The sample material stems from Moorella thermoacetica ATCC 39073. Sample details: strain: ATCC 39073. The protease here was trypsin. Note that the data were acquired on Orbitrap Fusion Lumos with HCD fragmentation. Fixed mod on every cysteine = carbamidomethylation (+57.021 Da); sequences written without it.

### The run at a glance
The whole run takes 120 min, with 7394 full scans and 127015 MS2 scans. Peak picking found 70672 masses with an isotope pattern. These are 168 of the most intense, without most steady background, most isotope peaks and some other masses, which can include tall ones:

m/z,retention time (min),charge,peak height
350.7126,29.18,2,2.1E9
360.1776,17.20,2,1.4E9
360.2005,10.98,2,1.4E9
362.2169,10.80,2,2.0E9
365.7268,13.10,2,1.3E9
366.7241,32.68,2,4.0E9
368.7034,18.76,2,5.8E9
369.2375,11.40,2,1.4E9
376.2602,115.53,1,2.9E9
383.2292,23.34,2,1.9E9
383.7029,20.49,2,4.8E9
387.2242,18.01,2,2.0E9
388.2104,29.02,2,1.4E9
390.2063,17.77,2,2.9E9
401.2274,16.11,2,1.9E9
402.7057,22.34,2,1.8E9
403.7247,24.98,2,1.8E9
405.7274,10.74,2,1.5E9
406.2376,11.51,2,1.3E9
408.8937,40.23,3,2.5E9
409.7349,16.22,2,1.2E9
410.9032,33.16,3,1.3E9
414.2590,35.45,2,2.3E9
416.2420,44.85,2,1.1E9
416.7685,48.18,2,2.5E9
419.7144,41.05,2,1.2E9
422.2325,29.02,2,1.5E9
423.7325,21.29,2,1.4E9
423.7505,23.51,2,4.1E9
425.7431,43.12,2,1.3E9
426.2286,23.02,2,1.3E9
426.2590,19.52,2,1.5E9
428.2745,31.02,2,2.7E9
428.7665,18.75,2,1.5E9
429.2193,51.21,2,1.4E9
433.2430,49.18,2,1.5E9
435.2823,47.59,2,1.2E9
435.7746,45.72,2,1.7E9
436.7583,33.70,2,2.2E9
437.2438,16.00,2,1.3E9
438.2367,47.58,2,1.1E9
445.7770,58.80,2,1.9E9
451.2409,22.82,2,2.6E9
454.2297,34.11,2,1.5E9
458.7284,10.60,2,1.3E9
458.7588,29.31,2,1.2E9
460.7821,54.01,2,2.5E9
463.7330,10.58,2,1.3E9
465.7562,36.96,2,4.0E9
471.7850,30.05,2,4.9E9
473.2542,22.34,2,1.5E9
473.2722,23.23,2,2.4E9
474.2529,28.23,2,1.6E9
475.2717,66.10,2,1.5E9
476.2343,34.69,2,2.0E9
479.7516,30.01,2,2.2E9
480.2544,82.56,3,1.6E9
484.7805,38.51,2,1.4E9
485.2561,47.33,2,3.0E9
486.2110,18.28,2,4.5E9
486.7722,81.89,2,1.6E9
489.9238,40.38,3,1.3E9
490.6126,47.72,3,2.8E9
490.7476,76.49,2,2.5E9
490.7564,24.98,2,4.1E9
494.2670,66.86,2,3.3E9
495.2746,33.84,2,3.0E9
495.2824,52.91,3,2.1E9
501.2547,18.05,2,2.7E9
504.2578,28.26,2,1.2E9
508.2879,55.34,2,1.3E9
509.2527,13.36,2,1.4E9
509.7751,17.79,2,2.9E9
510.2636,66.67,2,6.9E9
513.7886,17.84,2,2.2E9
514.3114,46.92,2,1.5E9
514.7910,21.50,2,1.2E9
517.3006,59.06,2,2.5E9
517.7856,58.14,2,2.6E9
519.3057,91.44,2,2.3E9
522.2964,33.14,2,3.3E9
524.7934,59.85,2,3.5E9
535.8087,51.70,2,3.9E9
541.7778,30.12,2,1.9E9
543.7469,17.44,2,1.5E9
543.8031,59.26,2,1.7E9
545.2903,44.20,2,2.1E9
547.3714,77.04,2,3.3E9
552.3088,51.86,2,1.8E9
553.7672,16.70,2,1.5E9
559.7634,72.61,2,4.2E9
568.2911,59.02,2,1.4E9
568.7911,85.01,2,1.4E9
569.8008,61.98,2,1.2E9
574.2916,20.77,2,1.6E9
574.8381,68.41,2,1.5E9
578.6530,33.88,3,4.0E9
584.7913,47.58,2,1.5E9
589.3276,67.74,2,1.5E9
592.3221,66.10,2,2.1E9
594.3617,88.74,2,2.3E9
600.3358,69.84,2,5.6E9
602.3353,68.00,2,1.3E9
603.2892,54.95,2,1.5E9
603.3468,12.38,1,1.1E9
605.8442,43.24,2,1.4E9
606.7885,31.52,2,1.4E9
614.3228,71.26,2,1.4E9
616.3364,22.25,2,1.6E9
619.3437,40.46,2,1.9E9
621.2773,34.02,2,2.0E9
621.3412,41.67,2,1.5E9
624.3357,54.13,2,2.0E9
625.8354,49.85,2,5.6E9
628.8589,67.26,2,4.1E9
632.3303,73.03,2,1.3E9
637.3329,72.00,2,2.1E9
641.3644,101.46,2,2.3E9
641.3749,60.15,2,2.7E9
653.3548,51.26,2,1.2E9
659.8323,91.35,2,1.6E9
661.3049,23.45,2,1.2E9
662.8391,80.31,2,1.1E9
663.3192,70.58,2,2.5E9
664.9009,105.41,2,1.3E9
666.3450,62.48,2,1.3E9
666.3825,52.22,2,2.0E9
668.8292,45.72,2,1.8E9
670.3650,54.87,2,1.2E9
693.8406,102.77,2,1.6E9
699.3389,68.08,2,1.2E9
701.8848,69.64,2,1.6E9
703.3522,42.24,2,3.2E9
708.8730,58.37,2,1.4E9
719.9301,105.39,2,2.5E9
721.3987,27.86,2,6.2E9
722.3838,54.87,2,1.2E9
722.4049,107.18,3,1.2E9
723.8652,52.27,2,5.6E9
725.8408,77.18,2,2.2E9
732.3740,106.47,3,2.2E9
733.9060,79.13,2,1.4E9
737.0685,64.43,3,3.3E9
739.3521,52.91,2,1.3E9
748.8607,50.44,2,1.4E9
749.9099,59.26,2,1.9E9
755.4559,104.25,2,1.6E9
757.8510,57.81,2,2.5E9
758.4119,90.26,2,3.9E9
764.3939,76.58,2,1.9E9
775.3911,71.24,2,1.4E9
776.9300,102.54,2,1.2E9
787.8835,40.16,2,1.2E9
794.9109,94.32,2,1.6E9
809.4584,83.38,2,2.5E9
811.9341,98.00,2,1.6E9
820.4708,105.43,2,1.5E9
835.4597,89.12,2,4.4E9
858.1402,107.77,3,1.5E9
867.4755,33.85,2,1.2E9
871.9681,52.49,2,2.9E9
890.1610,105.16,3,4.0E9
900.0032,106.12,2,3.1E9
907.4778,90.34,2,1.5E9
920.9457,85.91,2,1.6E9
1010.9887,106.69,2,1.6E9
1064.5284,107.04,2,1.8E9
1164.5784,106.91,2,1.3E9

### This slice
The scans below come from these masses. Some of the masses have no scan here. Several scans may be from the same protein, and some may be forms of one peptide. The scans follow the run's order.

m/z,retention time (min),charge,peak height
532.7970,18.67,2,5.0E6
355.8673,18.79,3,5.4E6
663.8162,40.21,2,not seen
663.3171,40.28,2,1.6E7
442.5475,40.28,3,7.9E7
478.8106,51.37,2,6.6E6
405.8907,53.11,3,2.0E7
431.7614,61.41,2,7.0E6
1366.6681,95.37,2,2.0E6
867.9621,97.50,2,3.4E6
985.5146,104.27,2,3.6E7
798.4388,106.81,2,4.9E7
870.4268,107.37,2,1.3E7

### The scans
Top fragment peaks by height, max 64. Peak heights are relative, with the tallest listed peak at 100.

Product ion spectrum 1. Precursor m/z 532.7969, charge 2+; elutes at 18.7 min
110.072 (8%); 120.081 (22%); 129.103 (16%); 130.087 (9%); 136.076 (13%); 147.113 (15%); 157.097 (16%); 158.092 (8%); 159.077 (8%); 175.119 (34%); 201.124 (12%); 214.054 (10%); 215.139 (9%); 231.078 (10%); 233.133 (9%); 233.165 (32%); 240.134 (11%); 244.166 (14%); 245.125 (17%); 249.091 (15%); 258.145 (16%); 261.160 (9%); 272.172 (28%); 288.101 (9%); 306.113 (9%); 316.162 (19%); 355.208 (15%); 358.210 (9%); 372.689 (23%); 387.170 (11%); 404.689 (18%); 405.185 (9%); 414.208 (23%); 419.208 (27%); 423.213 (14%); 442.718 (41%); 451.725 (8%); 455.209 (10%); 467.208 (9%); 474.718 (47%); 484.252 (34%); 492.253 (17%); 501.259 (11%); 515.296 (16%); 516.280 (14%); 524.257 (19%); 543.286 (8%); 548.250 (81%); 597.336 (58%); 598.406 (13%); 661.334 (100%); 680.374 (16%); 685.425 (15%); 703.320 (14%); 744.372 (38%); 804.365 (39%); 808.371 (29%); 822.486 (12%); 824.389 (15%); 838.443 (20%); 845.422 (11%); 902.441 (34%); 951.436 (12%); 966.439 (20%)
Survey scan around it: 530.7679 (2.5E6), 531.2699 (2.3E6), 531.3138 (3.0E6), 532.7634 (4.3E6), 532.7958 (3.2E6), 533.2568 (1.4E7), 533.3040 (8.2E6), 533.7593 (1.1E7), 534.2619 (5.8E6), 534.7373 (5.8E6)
Peak identities: 147.11 (y1); 685.43 (y7); 822.49 (y8); 467.21 (b4); 129.10 (y1-H2O); 130.09 (y1-NH3); 110.07 (imm. H)
Shortlist: {"NQHSPLAGLK": "90%"}
Protein: Branched chain amino acid: 2-keto-4-methylthiobutyrate aminotransferase (Moth_2109, Q2RGN8)
Probable second peptide in the scan: VGTM(ox)IEM(ox)PR (2+), giving 157.10 (b2); 175.12 (y1); 258.15 (b3); 272.17 (y2); 419.21 (y3); 548.25 (y4); 661.33 (y5); 808.37 (y6); 966.44 (y8)

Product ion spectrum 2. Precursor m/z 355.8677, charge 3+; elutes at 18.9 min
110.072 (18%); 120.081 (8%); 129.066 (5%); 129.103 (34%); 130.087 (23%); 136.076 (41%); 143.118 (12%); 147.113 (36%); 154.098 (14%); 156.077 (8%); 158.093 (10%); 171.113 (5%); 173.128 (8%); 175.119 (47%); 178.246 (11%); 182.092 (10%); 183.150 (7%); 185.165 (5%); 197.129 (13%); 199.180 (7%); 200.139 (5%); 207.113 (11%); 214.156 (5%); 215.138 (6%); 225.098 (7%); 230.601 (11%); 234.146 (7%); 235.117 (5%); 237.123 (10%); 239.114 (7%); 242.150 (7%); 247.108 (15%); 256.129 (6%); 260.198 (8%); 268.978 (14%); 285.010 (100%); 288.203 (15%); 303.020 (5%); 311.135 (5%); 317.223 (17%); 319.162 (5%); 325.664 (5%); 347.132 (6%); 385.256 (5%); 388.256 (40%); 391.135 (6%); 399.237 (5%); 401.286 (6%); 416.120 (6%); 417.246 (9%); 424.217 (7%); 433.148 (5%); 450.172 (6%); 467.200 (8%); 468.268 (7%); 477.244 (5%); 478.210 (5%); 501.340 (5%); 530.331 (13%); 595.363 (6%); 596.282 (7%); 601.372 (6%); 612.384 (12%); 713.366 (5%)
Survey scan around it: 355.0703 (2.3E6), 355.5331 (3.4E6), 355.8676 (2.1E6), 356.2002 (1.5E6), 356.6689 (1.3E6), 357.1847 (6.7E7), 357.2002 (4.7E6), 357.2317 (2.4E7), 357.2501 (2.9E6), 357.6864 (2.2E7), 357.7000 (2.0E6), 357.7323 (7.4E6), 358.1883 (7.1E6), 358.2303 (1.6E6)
Peak identities: 147.11 (y1); 260.20 (y2); 388.26 (y4); 501.34 (y5); 467.20 (b4); 129.10 (y1-H2O); 130.09 (y1-NH3); 225.10 (b2-H2O); 450.17 (b4-NH3); 242.15 (int(LAG)); 110.07 (imm. H)
Shortlist: {"NQHSPLAGLK via the M+1 peak": "99%"}
Protein: Branched chain amino acid: 2-keto-4-methylthiobutyrate aminotransferase (Moth_2109, Q2RGN8)

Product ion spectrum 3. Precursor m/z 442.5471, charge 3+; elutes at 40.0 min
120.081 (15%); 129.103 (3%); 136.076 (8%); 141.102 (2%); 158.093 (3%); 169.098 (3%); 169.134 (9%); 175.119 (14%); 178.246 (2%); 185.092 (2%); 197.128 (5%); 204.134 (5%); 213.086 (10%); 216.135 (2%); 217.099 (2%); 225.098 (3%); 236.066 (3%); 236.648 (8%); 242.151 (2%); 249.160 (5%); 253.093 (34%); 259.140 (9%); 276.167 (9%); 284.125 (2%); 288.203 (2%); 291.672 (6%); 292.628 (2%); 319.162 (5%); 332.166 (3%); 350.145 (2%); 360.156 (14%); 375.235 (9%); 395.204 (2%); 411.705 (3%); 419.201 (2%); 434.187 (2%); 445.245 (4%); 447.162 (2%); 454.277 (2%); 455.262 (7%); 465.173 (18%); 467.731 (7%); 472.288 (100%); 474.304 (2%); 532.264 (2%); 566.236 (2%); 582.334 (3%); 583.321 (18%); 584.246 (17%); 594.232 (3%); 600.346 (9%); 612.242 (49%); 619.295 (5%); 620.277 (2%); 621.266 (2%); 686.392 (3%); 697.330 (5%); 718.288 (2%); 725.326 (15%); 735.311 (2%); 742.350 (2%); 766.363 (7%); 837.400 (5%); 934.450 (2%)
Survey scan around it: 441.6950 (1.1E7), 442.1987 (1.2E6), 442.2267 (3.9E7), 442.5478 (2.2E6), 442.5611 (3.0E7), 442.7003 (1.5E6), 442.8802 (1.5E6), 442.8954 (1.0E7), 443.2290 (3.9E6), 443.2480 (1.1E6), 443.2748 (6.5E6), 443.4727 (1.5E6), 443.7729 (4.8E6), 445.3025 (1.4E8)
Peak identities: 175.12 (y1); 395.20 (y3); 532.26 (y4); 619.30 (y5); 766.36 (y6); 837.40 (y7); 419.20 (y7++); 934.45 (y8); 467.73 (y8++); 158.09 (y1-NH3); 249.16 (a2); 120.08 (imm. F); 136.08 (imm. Y)
Shortlist: {"LYDPAFSHGYR": "99%"}
Protein: Precorrin-4 C11-methyltransferase (Moth_1092, Q2RJI3)
Probable second peptide in the scan: DHPDFIQPVTR (3+), giving 253.09 (b2); 276.17 (y2); 350.15 (b3); 375.24 (y3); 465.17 (b4); 472.29 (y4); 600.35 (y5); 612.24 (b5); 725.33 (b6)

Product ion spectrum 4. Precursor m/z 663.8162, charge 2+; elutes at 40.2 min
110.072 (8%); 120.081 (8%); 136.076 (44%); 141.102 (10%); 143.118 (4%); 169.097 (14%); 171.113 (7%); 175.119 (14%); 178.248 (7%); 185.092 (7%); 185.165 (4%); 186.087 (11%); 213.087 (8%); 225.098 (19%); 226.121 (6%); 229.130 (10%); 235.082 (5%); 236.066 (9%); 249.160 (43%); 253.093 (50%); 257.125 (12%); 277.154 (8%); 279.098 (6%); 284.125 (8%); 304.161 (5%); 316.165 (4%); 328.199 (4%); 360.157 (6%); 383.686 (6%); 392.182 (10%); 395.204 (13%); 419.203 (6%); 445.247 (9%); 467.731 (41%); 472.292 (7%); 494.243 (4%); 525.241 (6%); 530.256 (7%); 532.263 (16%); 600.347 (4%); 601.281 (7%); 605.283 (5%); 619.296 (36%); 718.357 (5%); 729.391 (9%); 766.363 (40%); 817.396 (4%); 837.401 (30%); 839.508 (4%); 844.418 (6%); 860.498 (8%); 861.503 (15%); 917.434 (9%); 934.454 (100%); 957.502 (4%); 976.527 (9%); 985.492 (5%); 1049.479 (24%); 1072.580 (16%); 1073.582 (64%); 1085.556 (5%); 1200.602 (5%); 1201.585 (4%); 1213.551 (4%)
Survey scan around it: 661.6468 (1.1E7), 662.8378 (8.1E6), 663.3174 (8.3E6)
Peak identities: 175.12 (y1); 395.20 (y3); 532.26 (y4); 619.30 (y5); 766.36 (y6); 383.69 (y6++); 837.40 (y7); 419.20 (y7++); 934.45 (y8); 467.73 (y8++); 1049.48 (y9); 525.24 (y9++); 277.15 (b2); 392.18 (b3); 601.28 (y5-H2O); 917.43 (y8-NH3); 249.16 (a2); 141.10 (int(PA-CO)); 169.10 (int(PA)); 185.09 (int(DP-CO)); 213.09 (int(DP)); 225.10 (int(SH)); 279.10 (int(YD)); 284.13 (int(DPA)); 316.17 (int(PAF)); 110.07 (imm. H); 120.08 (imm. F); 136.08 (imm. Y)
Shortlist: {"LYDPAFSHGYR via the M+1 peak": "99%"}
Protein: Precorrin-4 C11-methyltransferase (Moth_1092, Q2RJI3)

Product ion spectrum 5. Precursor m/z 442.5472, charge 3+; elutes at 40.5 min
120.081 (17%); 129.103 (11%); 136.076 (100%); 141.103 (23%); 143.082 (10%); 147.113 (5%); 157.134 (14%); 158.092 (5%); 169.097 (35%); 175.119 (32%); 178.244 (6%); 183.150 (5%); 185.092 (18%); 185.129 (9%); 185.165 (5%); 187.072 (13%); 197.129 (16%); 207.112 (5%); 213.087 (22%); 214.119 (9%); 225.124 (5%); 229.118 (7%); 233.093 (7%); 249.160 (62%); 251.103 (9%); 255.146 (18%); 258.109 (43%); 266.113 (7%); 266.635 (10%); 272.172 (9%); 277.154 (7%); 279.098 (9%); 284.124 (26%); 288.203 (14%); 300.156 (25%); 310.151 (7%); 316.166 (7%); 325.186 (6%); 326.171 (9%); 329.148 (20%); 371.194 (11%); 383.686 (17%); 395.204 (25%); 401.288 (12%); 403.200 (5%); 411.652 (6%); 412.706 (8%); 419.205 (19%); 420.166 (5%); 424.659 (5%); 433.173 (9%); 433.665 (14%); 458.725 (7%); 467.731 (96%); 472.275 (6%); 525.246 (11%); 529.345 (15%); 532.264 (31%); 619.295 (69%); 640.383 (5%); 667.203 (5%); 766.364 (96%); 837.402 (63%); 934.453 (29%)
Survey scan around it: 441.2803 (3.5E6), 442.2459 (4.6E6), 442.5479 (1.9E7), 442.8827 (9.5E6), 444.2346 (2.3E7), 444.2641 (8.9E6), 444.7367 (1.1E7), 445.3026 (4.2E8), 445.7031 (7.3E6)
Same precursor as scan 3 and at about the same time. Shared peaks include scan 3's y3, y4, y5, y6, y7, y7++, y8 and y8++.
Peak identities: 175.12 (y1); 395.20 (y3); 532.26 (y4); 266.64 (y4++); 619.30 (y5); 310.15 (y5++); 766.36 (y6); 383.69 (y6++); 837.40 (y7); 419.21 (y7++); 934.45 (y8); 467.73 (y8++); 525.25 (y9++); 277.15 (b2); 158.09 (y1-NH3); 458.73 (y8-H2O++); 249.16 (a2); 141.10 (int(PA-CO)); 169.10 (int(PA)); 185.09 (int(DP-CO)); 213.09 (int(DP)); 251.10 (int(YD-CO)); 279.10 (int(YD)); 284.12 (int(DPA)); 316.17 (int(PAF)); 403.20 (int(PAFS)); 120.08 (imm. F); 136.08 (imm. Y)
Shortlist: {"LYDPAFSHGYR": "99%"}
Protein: Precorrin-4 C11-methyltransferase (Moth_1092, Q2RJI3)

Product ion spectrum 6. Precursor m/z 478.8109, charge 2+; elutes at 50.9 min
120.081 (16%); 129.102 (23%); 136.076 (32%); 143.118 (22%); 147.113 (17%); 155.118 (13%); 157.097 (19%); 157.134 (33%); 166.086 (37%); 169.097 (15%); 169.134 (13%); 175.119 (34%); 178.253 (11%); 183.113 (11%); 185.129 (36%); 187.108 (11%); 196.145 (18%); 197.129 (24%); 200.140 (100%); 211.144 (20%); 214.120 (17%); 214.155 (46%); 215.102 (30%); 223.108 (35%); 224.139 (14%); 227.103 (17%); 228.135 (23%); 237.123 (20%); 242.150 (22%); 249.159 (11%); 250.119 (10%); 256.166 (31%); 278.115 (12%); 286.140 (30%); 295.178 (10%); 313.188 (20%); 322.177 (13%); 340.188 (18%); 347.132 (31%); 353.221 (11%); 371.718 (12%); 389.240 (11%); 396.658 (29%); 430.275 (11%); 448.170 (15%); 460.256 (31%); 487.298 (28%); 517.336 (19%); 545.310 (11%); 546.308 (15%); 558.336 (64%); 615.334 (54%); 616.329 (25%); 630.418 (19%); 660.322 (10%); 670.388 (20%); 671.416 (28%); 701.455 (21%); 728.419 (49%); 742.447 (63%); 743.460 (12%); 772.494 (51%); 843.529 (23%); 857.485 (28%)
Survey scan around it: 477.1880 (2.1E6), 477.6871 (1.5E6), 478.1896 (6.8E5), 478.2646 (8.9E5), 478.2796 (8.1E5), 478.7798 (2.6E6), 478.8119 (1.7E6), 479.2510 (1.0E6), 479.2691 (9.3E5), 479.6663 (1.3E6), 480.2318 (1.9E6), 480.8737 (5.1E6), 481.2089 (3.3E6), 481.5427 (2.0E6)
Peak identities: 147.11 (y1); 517.34 (y5); 630.42 (y6); 701.46 (y7); 772.49 (y8); 843.53 (y9); 185.13 (b2); 256.17 (b3); 129.10 (y1-H2O); 157.13 (a2)
Shortlist: {"LAAALGLTVK": "99%"}
Protein: Branched chain amino acid: 2-keto-4-methylthiobutyrate aminotransferase (Moth_2109, Q2RGN8)
Probable second peptide in the scan: VDALAALQR (2+), giving 175.12 (y1); 215.10 (b2); 286.14 (b3); 487.30 (y4); 558.34 (y5); 671.42 (y6); 857.49 (y8)

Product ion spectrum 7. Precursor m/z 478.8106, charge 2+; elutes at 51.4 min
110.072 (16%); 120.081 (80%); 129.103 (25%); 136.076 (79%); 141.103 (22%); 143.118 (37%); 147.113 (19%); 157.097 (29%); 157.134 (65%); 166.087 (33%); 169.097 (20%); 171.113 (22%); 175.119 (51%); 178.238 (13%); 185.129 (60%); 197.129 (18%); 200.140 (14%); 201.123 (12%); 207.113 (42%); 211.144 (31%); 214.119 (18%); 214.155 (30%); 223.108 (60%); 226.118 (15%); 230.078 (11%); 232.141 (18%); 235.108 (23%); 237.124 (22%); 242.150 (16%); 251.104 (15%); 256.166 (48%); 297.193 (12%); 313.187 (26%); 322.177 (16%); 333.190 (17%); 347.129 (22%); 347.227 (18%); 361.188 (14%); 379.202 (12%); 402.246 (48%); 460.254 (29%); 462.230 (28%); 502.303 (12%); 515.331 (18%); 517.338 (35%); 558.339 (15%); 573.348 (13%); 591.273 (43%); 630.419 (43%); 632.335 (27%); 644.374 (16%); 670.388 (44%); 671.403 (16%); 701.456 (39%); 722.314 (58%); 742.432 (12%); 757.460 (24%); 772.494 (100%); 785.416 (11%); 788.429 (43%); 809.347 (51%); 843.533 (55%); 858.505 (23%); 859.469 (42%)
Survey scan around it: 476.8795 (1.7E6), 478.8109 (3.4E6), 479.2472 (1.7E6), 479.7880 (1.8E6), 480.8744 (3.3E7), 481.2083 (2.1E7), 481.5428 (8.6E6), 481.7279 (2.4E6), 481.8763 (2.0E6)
Same precursor as scan 6 and at about the same time. Shared peaks include that scan's b2, b3, y1, y5, y6, y7, y8 and y9.
Peak identities: 147.11 (y1); 347.23 (y3); 517.34 (y5); 630.42 (y6); 701.46 (y7); 772.49 (y8); 843.53 (y9); 185.13 (b2); 256.17 (b3); 129.10 (y1-H2O); 157.13 (a2); 214.12 (int(AAA)); 242.15 (int(ALG)); 313.19 (int(AALG))
Shortlist: {"LAAALGLTVK": "99%"}
Protein: Branched chain amino acid: 2-keto-4-methylthiobutyrate aminotransferase (Moth_2109, Q2RGN8)

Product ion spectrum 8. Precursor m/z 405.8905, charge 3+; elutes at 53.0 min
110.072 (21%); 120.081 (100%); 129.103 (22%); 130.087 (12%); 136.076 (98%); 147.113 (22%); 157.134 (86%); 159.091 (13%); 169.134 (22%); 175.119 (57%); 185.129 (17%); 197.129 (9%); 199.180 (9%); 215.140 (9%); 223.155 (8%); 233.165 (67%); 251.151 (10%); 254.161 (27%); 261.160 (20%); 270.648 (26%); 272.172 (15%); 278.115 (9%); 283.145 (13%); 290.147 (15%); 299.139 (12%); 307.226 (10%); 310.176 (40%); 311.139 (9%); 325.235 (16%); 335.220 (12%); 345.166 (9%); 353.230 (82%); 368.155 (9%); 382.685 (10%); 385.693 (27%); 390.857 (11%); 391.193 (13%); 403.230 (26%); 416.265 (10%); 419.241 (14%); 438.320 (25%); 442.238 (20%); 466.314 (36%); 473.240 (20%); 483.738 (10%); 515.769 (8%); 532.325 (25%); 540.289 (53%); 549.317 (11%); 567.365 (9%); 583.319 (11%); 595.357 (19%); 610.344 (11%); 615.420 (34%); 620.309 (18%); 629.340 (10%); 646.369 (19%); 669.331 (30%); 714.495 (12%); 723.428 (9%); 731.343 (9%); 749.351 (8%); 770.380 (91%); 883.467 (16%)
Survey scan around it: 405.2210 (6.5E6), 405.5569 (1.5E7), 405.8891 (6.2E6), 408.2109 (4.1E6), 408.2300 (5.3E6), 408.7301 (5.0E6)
Peak identities: 175.12 (y1); 290.15 (y2); 403.23 (y3); 540.29 (y4); 270.65 (y4++); 669.33 (y5); 770.38 (y6); 385.69 (y6++); 883.47 (y7); 442.24 (y7++); 515.77 (y8++); 185.13 (b2); 157.13 (a2); 368.16 (int(TEH)); 110.07 (imm. H); 120.08 (imm. F)
Shortlist: {"ALFLTEHLDR via the M+1 peak": "99%"}
Protein: Branched chain amino acid: 2-keto-4-methylthiobutyrate aminotransferase (Moth_2109, Q2RGN8)

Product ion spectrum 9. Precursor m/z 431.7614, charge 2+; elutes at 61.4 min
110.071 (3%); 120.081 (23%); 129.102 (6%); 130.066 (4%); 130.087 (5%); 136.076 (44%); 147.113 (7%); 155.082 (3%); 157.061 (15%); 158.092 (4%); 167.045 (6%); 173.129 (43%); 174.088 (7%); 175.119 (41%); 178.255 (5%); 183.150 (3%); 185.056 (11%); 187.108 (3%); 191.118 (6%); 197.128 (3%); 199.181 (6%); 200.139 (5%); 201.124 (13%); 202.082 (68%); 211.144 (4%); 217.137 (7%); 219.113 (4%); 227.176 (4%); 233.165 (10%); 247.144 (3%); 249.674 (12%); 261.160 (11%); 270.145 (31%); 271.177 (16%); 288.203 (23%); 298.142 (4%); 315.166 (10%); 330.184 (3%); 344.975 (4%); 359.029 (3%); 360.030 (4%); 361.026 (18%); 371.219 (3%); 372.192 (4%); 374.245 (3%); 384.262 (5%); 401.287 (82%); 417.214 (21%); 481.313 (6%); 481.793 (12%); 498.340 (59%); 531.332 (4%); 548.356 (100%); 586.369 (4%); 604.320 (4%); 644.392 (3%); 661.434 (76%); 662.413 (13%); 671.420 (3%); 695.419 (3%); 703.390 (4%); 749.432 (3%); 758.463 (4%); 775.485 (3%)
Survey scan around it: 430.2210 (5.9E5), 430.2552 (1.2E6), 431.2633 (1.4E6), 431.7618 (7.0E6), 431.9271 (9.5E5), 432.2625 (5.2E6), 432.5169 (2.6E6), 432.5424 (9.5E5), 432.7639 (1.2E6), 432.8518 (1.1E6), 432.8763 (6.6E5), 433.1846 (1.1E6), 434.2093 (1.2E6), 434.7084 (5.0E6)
Peak identities: 175.12 (y1); 288.20 (y2); 401.29 (y3); 548.36 (y4); 661.43 (y5); 775.49 (y6); 202.08 (b2); 315.17 (b3); 158.09 (y1-NH3); 271.18 (y2-NH3); 384.26 (y3-NH3); 531.33 (y4-NH3); 758.46 (y6-NH3); 185.06 (b2-NH3); 298.14 (b3-NH3); 174.09 (a2); 199.18 (int(II-CO)); 227.18 (int(II)); 233.17 (int(LF-CO)); 261.16 (int(LF)); 374.25 (int(LFI)); 120.08 (imm. F)
Shortlist: {"SNLFIIR": "99%"}
Protein: Branched chain amino acid: 2-keto-4-methylthiobutyrate aminotransferase (Moth_2109, Q2RGN8)

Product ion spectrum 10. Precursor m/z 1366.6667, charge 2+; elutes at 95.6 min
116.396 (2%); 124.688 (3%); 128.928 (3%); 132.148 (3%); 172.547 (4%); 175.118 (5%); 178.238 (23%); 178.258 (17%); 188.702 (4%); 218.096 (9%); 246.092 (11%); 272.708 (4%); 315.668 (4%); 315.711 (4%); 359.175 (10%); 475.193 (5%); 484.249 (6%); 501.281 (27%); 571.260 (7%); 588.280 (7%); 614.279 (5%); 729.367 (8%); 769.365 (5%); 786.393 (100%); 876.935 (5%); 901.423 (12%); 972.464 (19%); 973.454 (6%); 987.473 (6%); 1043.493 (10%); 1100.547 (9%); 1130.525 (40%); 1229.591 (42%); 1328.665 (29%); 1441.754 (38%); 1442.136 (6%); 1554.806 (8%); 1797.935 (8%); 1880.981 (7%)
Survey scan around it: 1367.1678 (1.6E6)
Peak identities: none
Shortlist: unassigned

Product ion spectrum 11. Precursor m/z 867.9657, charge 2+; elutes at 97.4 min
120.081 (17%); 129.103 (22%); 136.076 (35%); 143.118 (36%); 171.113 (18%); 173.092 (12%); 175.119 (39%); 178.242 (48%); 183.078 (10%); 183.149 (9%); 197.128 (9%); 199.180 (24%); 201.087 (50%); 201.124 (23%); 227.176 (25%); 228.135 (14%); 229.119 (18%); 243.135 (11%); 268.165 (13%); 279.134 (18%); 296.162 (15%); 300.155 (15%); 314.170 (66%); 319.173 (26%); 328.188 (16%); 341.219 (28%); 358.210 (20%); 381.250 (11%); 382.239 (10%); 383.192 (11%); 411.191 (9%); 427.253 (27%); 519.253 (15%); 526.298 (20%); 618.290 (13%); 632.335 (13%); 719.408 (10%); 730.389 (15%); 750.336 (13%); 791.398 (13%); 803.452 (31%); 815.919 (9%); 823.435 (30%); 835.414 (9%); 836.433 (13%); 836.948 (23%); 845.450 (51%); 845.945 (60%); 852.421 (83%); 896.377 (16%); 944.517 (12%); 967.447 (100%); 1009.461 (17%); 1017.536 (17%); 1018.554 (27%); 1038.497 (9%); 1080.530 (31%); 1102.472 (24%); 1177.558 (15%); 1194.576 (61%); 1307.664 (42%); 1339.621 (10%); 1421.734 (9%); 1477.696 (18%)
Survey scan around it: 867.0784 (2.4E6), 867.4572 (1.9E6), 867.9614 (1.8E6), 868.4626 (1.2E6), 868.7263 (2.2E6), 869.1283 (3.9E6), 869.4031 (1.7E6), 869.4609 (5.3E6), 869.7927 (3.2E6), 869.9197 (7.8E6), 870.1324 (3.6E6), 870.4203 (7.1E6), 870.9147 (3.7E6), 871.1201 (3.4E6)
Peak identities: 175.12 (y1); 319.17 (y3); 519.25 (y5); 632.34 (y6); 852.42 (y8); 967.45 (y9); 1080.53 (y10); 1194.58 (y11); 1307.66 (y12); 201.09 (b2); 314.17 (b3); 427.25 (b4); 1177.56 (y11-NH3); 183.08 (b2-H2O); 296.16 (b3-H2O); 173.09 (a2); 199.18 (int(LL-CO)); 201.12 (int(LD-CO)); 227.18 (int(LL)); 228.14 (int(LN)); 229.12 (int(LD)); 341.22 (int(LLN)); 136.08 (imm. Y)
Shortlist: {"EALLLNLDGYLAEGSR via the M+1 peak": "90%"}
Protein: Branched chain amino acid: 2-keto-4-methylthiobutyrate aminotransferase (Moth_2109, Q2RGN8)

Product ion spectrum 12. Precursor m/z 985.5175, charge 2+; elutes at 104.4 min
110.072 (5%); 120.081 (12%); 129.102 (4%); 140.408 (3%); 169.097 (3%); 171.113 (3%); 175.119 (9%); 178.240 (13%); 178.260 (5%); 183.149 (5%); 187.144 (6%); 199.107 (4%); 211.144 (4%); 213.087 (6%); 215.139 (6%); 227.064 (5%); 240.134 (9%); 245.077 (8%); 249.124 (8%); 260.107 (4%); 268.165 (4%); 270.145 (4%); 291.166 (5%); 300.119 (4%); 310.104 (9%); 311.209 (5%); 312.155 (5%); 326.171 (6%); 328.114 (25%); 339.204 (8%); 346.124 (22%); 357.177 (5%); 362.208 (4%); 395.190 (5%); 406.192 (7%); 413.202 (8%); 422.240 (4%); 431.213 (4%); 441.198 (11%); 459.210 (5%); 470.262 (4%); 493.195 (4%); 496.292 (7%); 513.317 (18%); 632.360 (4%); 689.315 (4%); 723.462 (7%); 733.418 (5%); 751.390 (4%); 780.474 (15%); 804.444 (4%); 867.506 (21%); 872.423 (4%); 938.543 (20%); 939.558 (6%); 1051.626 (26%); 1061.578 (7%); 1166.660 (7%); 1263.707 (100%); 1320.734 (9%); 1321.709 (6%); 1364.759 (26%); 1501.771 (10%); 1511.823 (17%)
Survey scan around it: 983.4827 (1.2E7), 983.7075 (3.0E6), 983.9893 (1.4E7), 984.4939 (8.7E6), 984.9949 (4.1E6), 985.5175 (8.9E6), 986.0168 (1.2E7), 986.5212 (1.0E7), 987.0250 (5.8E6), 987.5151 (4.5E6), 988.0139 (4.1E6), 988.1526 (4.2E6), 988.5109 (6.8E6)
Peak identities: 175.12 (y1); 513.32 (y5); 780.47 (y8); 867.51 (y9); 938.54 (y10); 1051.63 (y11); 1166.66 (y12); 1263.71 (y13); 632.36 (y13++); 1364.76 (y14); 1511.82 (y15); 245.08 (b2); 346.12 (b3); 459.21 (b4); 496.29 (y5-NH3); 804.44 (y16-NH3++); 227.06 (b2-H2O); 328.11 (b3-H2O); 441.20 (b4-H2O); 689.32 (b6-H2O); 431.21 (a4); 171.11 (int(GL)); 187.14 (int(TL-CO)); 199.11 (int(TP)); 213.09 (int(PD)); 215.14 (int(TL)); 249.12 (int(FT)); 268.17 (int(GPL)); 326.17 (int(PDL)); 339.20 (int(PGLA)); 362.21 (int(TLF)); 120.08 (imm. F)
Shortlist: {"EDTLFTPDLASGPLPGLAR": "99%"}
Protein: Branched chain amino acid: 2-keto-4-methylthiobutyrate aminotransferase (Moth_2109, Q2RGN8)
Probable second peptide in the scan: IPTASPDDISGLATLIDSGK (2+), giving 211.14 (b2); 291.17 (y3); 406.19 (y4); 470.26 (b5); 1061.58 (y11); 1501.77 (y15)

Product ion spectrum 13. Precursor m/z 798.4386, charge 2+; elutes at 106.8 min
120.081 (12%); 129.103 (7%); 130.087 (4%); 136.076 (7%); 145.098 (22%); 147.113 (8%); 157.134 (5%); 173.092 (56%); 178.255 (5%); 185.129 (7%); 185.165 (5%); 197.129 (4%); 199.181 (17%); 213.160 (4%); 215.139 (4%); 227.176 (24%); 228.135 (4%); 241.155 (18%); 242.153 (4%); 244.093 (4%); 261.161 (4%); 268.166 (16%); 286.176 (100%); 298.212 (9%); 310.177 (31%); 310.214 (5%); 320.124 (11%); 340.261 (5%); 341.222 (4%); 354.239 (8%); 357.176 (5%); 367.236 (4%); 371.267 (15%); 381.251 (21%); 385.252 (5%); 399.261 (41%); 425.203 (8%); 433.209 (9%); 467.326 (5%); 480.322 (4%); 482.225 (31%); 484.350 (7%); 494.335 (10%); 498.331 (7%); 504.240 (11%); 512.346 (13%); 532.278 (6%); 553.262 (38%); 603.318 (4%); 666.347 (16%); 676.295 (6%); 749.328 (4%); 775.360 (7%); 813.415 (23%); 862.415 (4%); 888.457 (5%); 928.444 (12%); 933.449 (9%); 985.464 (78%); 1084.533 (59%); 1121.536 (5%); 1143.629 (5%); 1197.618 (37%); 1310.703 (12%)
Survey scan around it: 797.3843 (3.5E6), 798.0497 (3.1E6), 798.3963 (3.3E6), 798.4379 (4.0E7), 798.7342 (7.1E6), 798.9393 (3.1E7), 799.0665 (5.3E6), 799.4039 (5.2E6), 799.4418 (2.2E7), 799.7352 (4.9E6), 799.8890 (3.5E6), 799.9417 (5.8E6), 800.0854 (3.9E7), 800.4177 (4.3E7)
Peak identities: 147.11 (y1); 310.18 (y2); 425.20 (y3); 482.23 (y4); 553.26 (y5); 666.35 (y6); 813.42 (y7); 928.44 (y8); 985.46 (y9); 1084.53 (y10); 1197.62 (y11); 1310.70 (y12); 173.09 (b2); 286.18 (b3); 399.26 (b4); 512.35 (b5); 129.10 (y1-H2O); 130.09 (y1-NH3); 268.17 (b3-H2O); 381.25 (b4-H2O); 494.34 (b5-H2O); 145.10 (a2); 371.27 (a4); 484.35 (a5); 157.13 (int(AL-CO)); 185.13 (int(AL)); 185.17 (int(LV-CO)); 199.18 (int(LL-CO)); 213.16 (int(LV)); 227.18 (int(LL)); 244.09 (int(AGD)); 261.16 (int(FL)); 298.21 (int(ALL)); 320.12 (int(GDF)); 340.26 (int(LLL)); 357.18 (int(LAGD)); 433.21 (int(GDFL)); 120.08 (imm. F); 136.08 (imm. Y)
Shortlist: {"TALLLVGDFLAGDYK": "99%"}
Protein: Precorrin-4 C11-methyltransferase (Moth_1092, Q2RJI3)

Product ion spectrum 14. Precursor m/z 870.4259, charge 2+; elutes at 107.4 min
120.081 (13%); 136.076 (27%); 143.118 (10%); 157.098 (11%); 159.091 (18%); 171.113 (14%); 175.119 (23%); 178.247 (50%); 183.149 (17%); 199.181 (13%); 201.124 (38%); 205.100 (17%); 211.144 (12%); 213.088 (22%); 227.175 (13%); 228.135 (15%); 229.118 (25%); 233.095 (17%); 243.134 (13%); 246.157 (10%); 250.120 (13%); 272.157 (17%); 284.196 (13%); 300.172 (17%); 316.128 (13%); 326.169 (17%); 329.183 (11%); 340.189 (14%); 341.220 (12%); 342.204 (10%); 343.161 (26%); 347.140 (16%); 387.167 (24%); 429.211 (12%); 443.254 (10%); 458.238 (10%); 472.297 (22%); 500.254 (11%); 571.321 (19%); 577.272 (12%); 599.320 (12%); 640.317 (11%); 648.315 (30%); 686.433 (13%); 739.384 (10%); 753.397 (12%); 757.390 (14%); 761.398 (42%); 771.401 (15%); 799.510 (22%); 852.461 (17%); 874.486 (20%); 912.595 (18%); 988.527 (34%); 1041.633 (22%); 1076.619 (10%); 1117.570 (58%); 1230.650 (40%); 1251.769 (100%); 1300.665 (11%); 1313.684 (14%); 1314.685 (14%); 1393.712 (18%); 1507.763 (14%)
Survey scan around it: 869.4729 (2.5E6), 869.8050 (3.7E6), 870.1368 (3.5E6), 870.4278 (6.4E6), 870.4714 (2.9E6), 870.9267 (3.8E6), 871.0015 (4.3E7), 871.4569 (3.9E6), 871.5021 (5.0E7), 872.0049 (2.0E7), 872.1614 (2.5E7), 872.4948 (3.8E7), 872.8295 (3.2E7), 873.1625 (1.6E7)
Peak identities: 175.12 (y1); 246.16 (y2); 577.27 (y5); 648.32 (y6); 761.40 (y7); 874.49 (y8); 988.53 (y9); 1117.57 (y10); 1230.65 (y11); 1393.71 (y12); 1507.76 (y13); 233.10 (b2); 347.14 (b3); 429.21 (y4-NH3); 205.10 (a2); 341.22 (int(NLL)); 136.08 (imm. Y)
Shortlist: {"TMNYLENLLAMAEAR": "99%"}
Protein: Branched chain amino acid: 2-keto-4-methylthiobutyrate aminotransferase (Moth_2109, Q2RGN8)
Probable second peptide in the scan: DLNFPIEIITIPTVR (2+), giving 229.12 (b2); 343.16 (b3); 799.51 (y7); 912.60 (y8); 1041.63 (y9); 1251.77 (y11)

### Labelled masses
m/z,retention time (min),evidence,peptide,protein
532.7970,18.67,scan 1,NQHSPLAGLK,Branched chain amino acid: 2-keto-4-methylthiobutyrate aminotransferase (Q2RGN8)
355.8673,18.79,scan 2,NQHSPLAGLK via the M+1 peak,Branched chain amino acid: 2-keto-4-methylthiobutyrate aminotransferase (Q2RGN8)
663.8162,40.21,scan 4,LYDPAFSHGYR via the M+1 peak,Precorrin-4 C11-methyltransferase (Q2RJI3)
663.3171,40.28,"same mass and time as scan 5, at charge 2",LYDPAFSHGYR,Precorrin-4 C11-methyltransferase (Q2RJI3)
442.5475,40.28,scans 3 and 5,LYDPAFSHGYR,Precorrin-4 C11-methyltransferase (Q2RJI3)
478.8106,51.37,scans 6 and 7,LAAALGLTVK,Branched chain amino acid: 2-keto-4-methylthiobutyrate aminotransferase (Q2RGN8)
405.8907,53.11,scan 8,ALFLTEHLDR via the M+1 peak,Branched chain amino acid: 2-keto-4-methylthiobutyrate aminotransferase (Q2RGN8)
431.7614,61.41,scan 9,SNLFIIR,Branched chain amino acid: 2-keto-4-methylthiobutyrate aminotransferase (Q2RGN8)
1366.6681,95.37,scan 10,not assigned,-
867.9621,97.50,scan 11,EALLLNLDGYLAEGSR via the M+1 peak,Branched chain amino acid: 2-keto-4-methylthiobutyrate aminotransferase (Q2RGN8)
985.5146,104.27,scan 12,EDTLFTPDLASGPLPGLAR,Branched chain amino acid: 2-keto-4-methylthiobutyrate aminotransferase (Q2RGN8)
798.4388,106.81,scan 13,TALLLVGDFLAGDYK,Precorrin-4 C11-methyltransferase (Q2RJI3)
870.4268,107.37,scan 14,TMNYLENLLAMAEAR,Branched chain amino acid: 2-keto-4-methylthiobutyrate aminotransferase (Q2RGN8)

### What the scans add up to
- Scans 1, 2, 6, 7, 8, 9, 11, 12 and 14: 7 peptides of Branched chain amino acid: 2-keto-4-methylthiobutyrate aminotransferase (Moth_2109, Q2RGN8). These scans cover residues 44-53, 131-155, 161-202 and 208-217 of its 277 residues.
- Scans 3, 4, 5 and 13: 2 peptides of Precorrin-4 C11-methyltransferase (Moth_1092, Q2RJI3). These scans cover residues 219-233 and 237-247 of its 254 residues.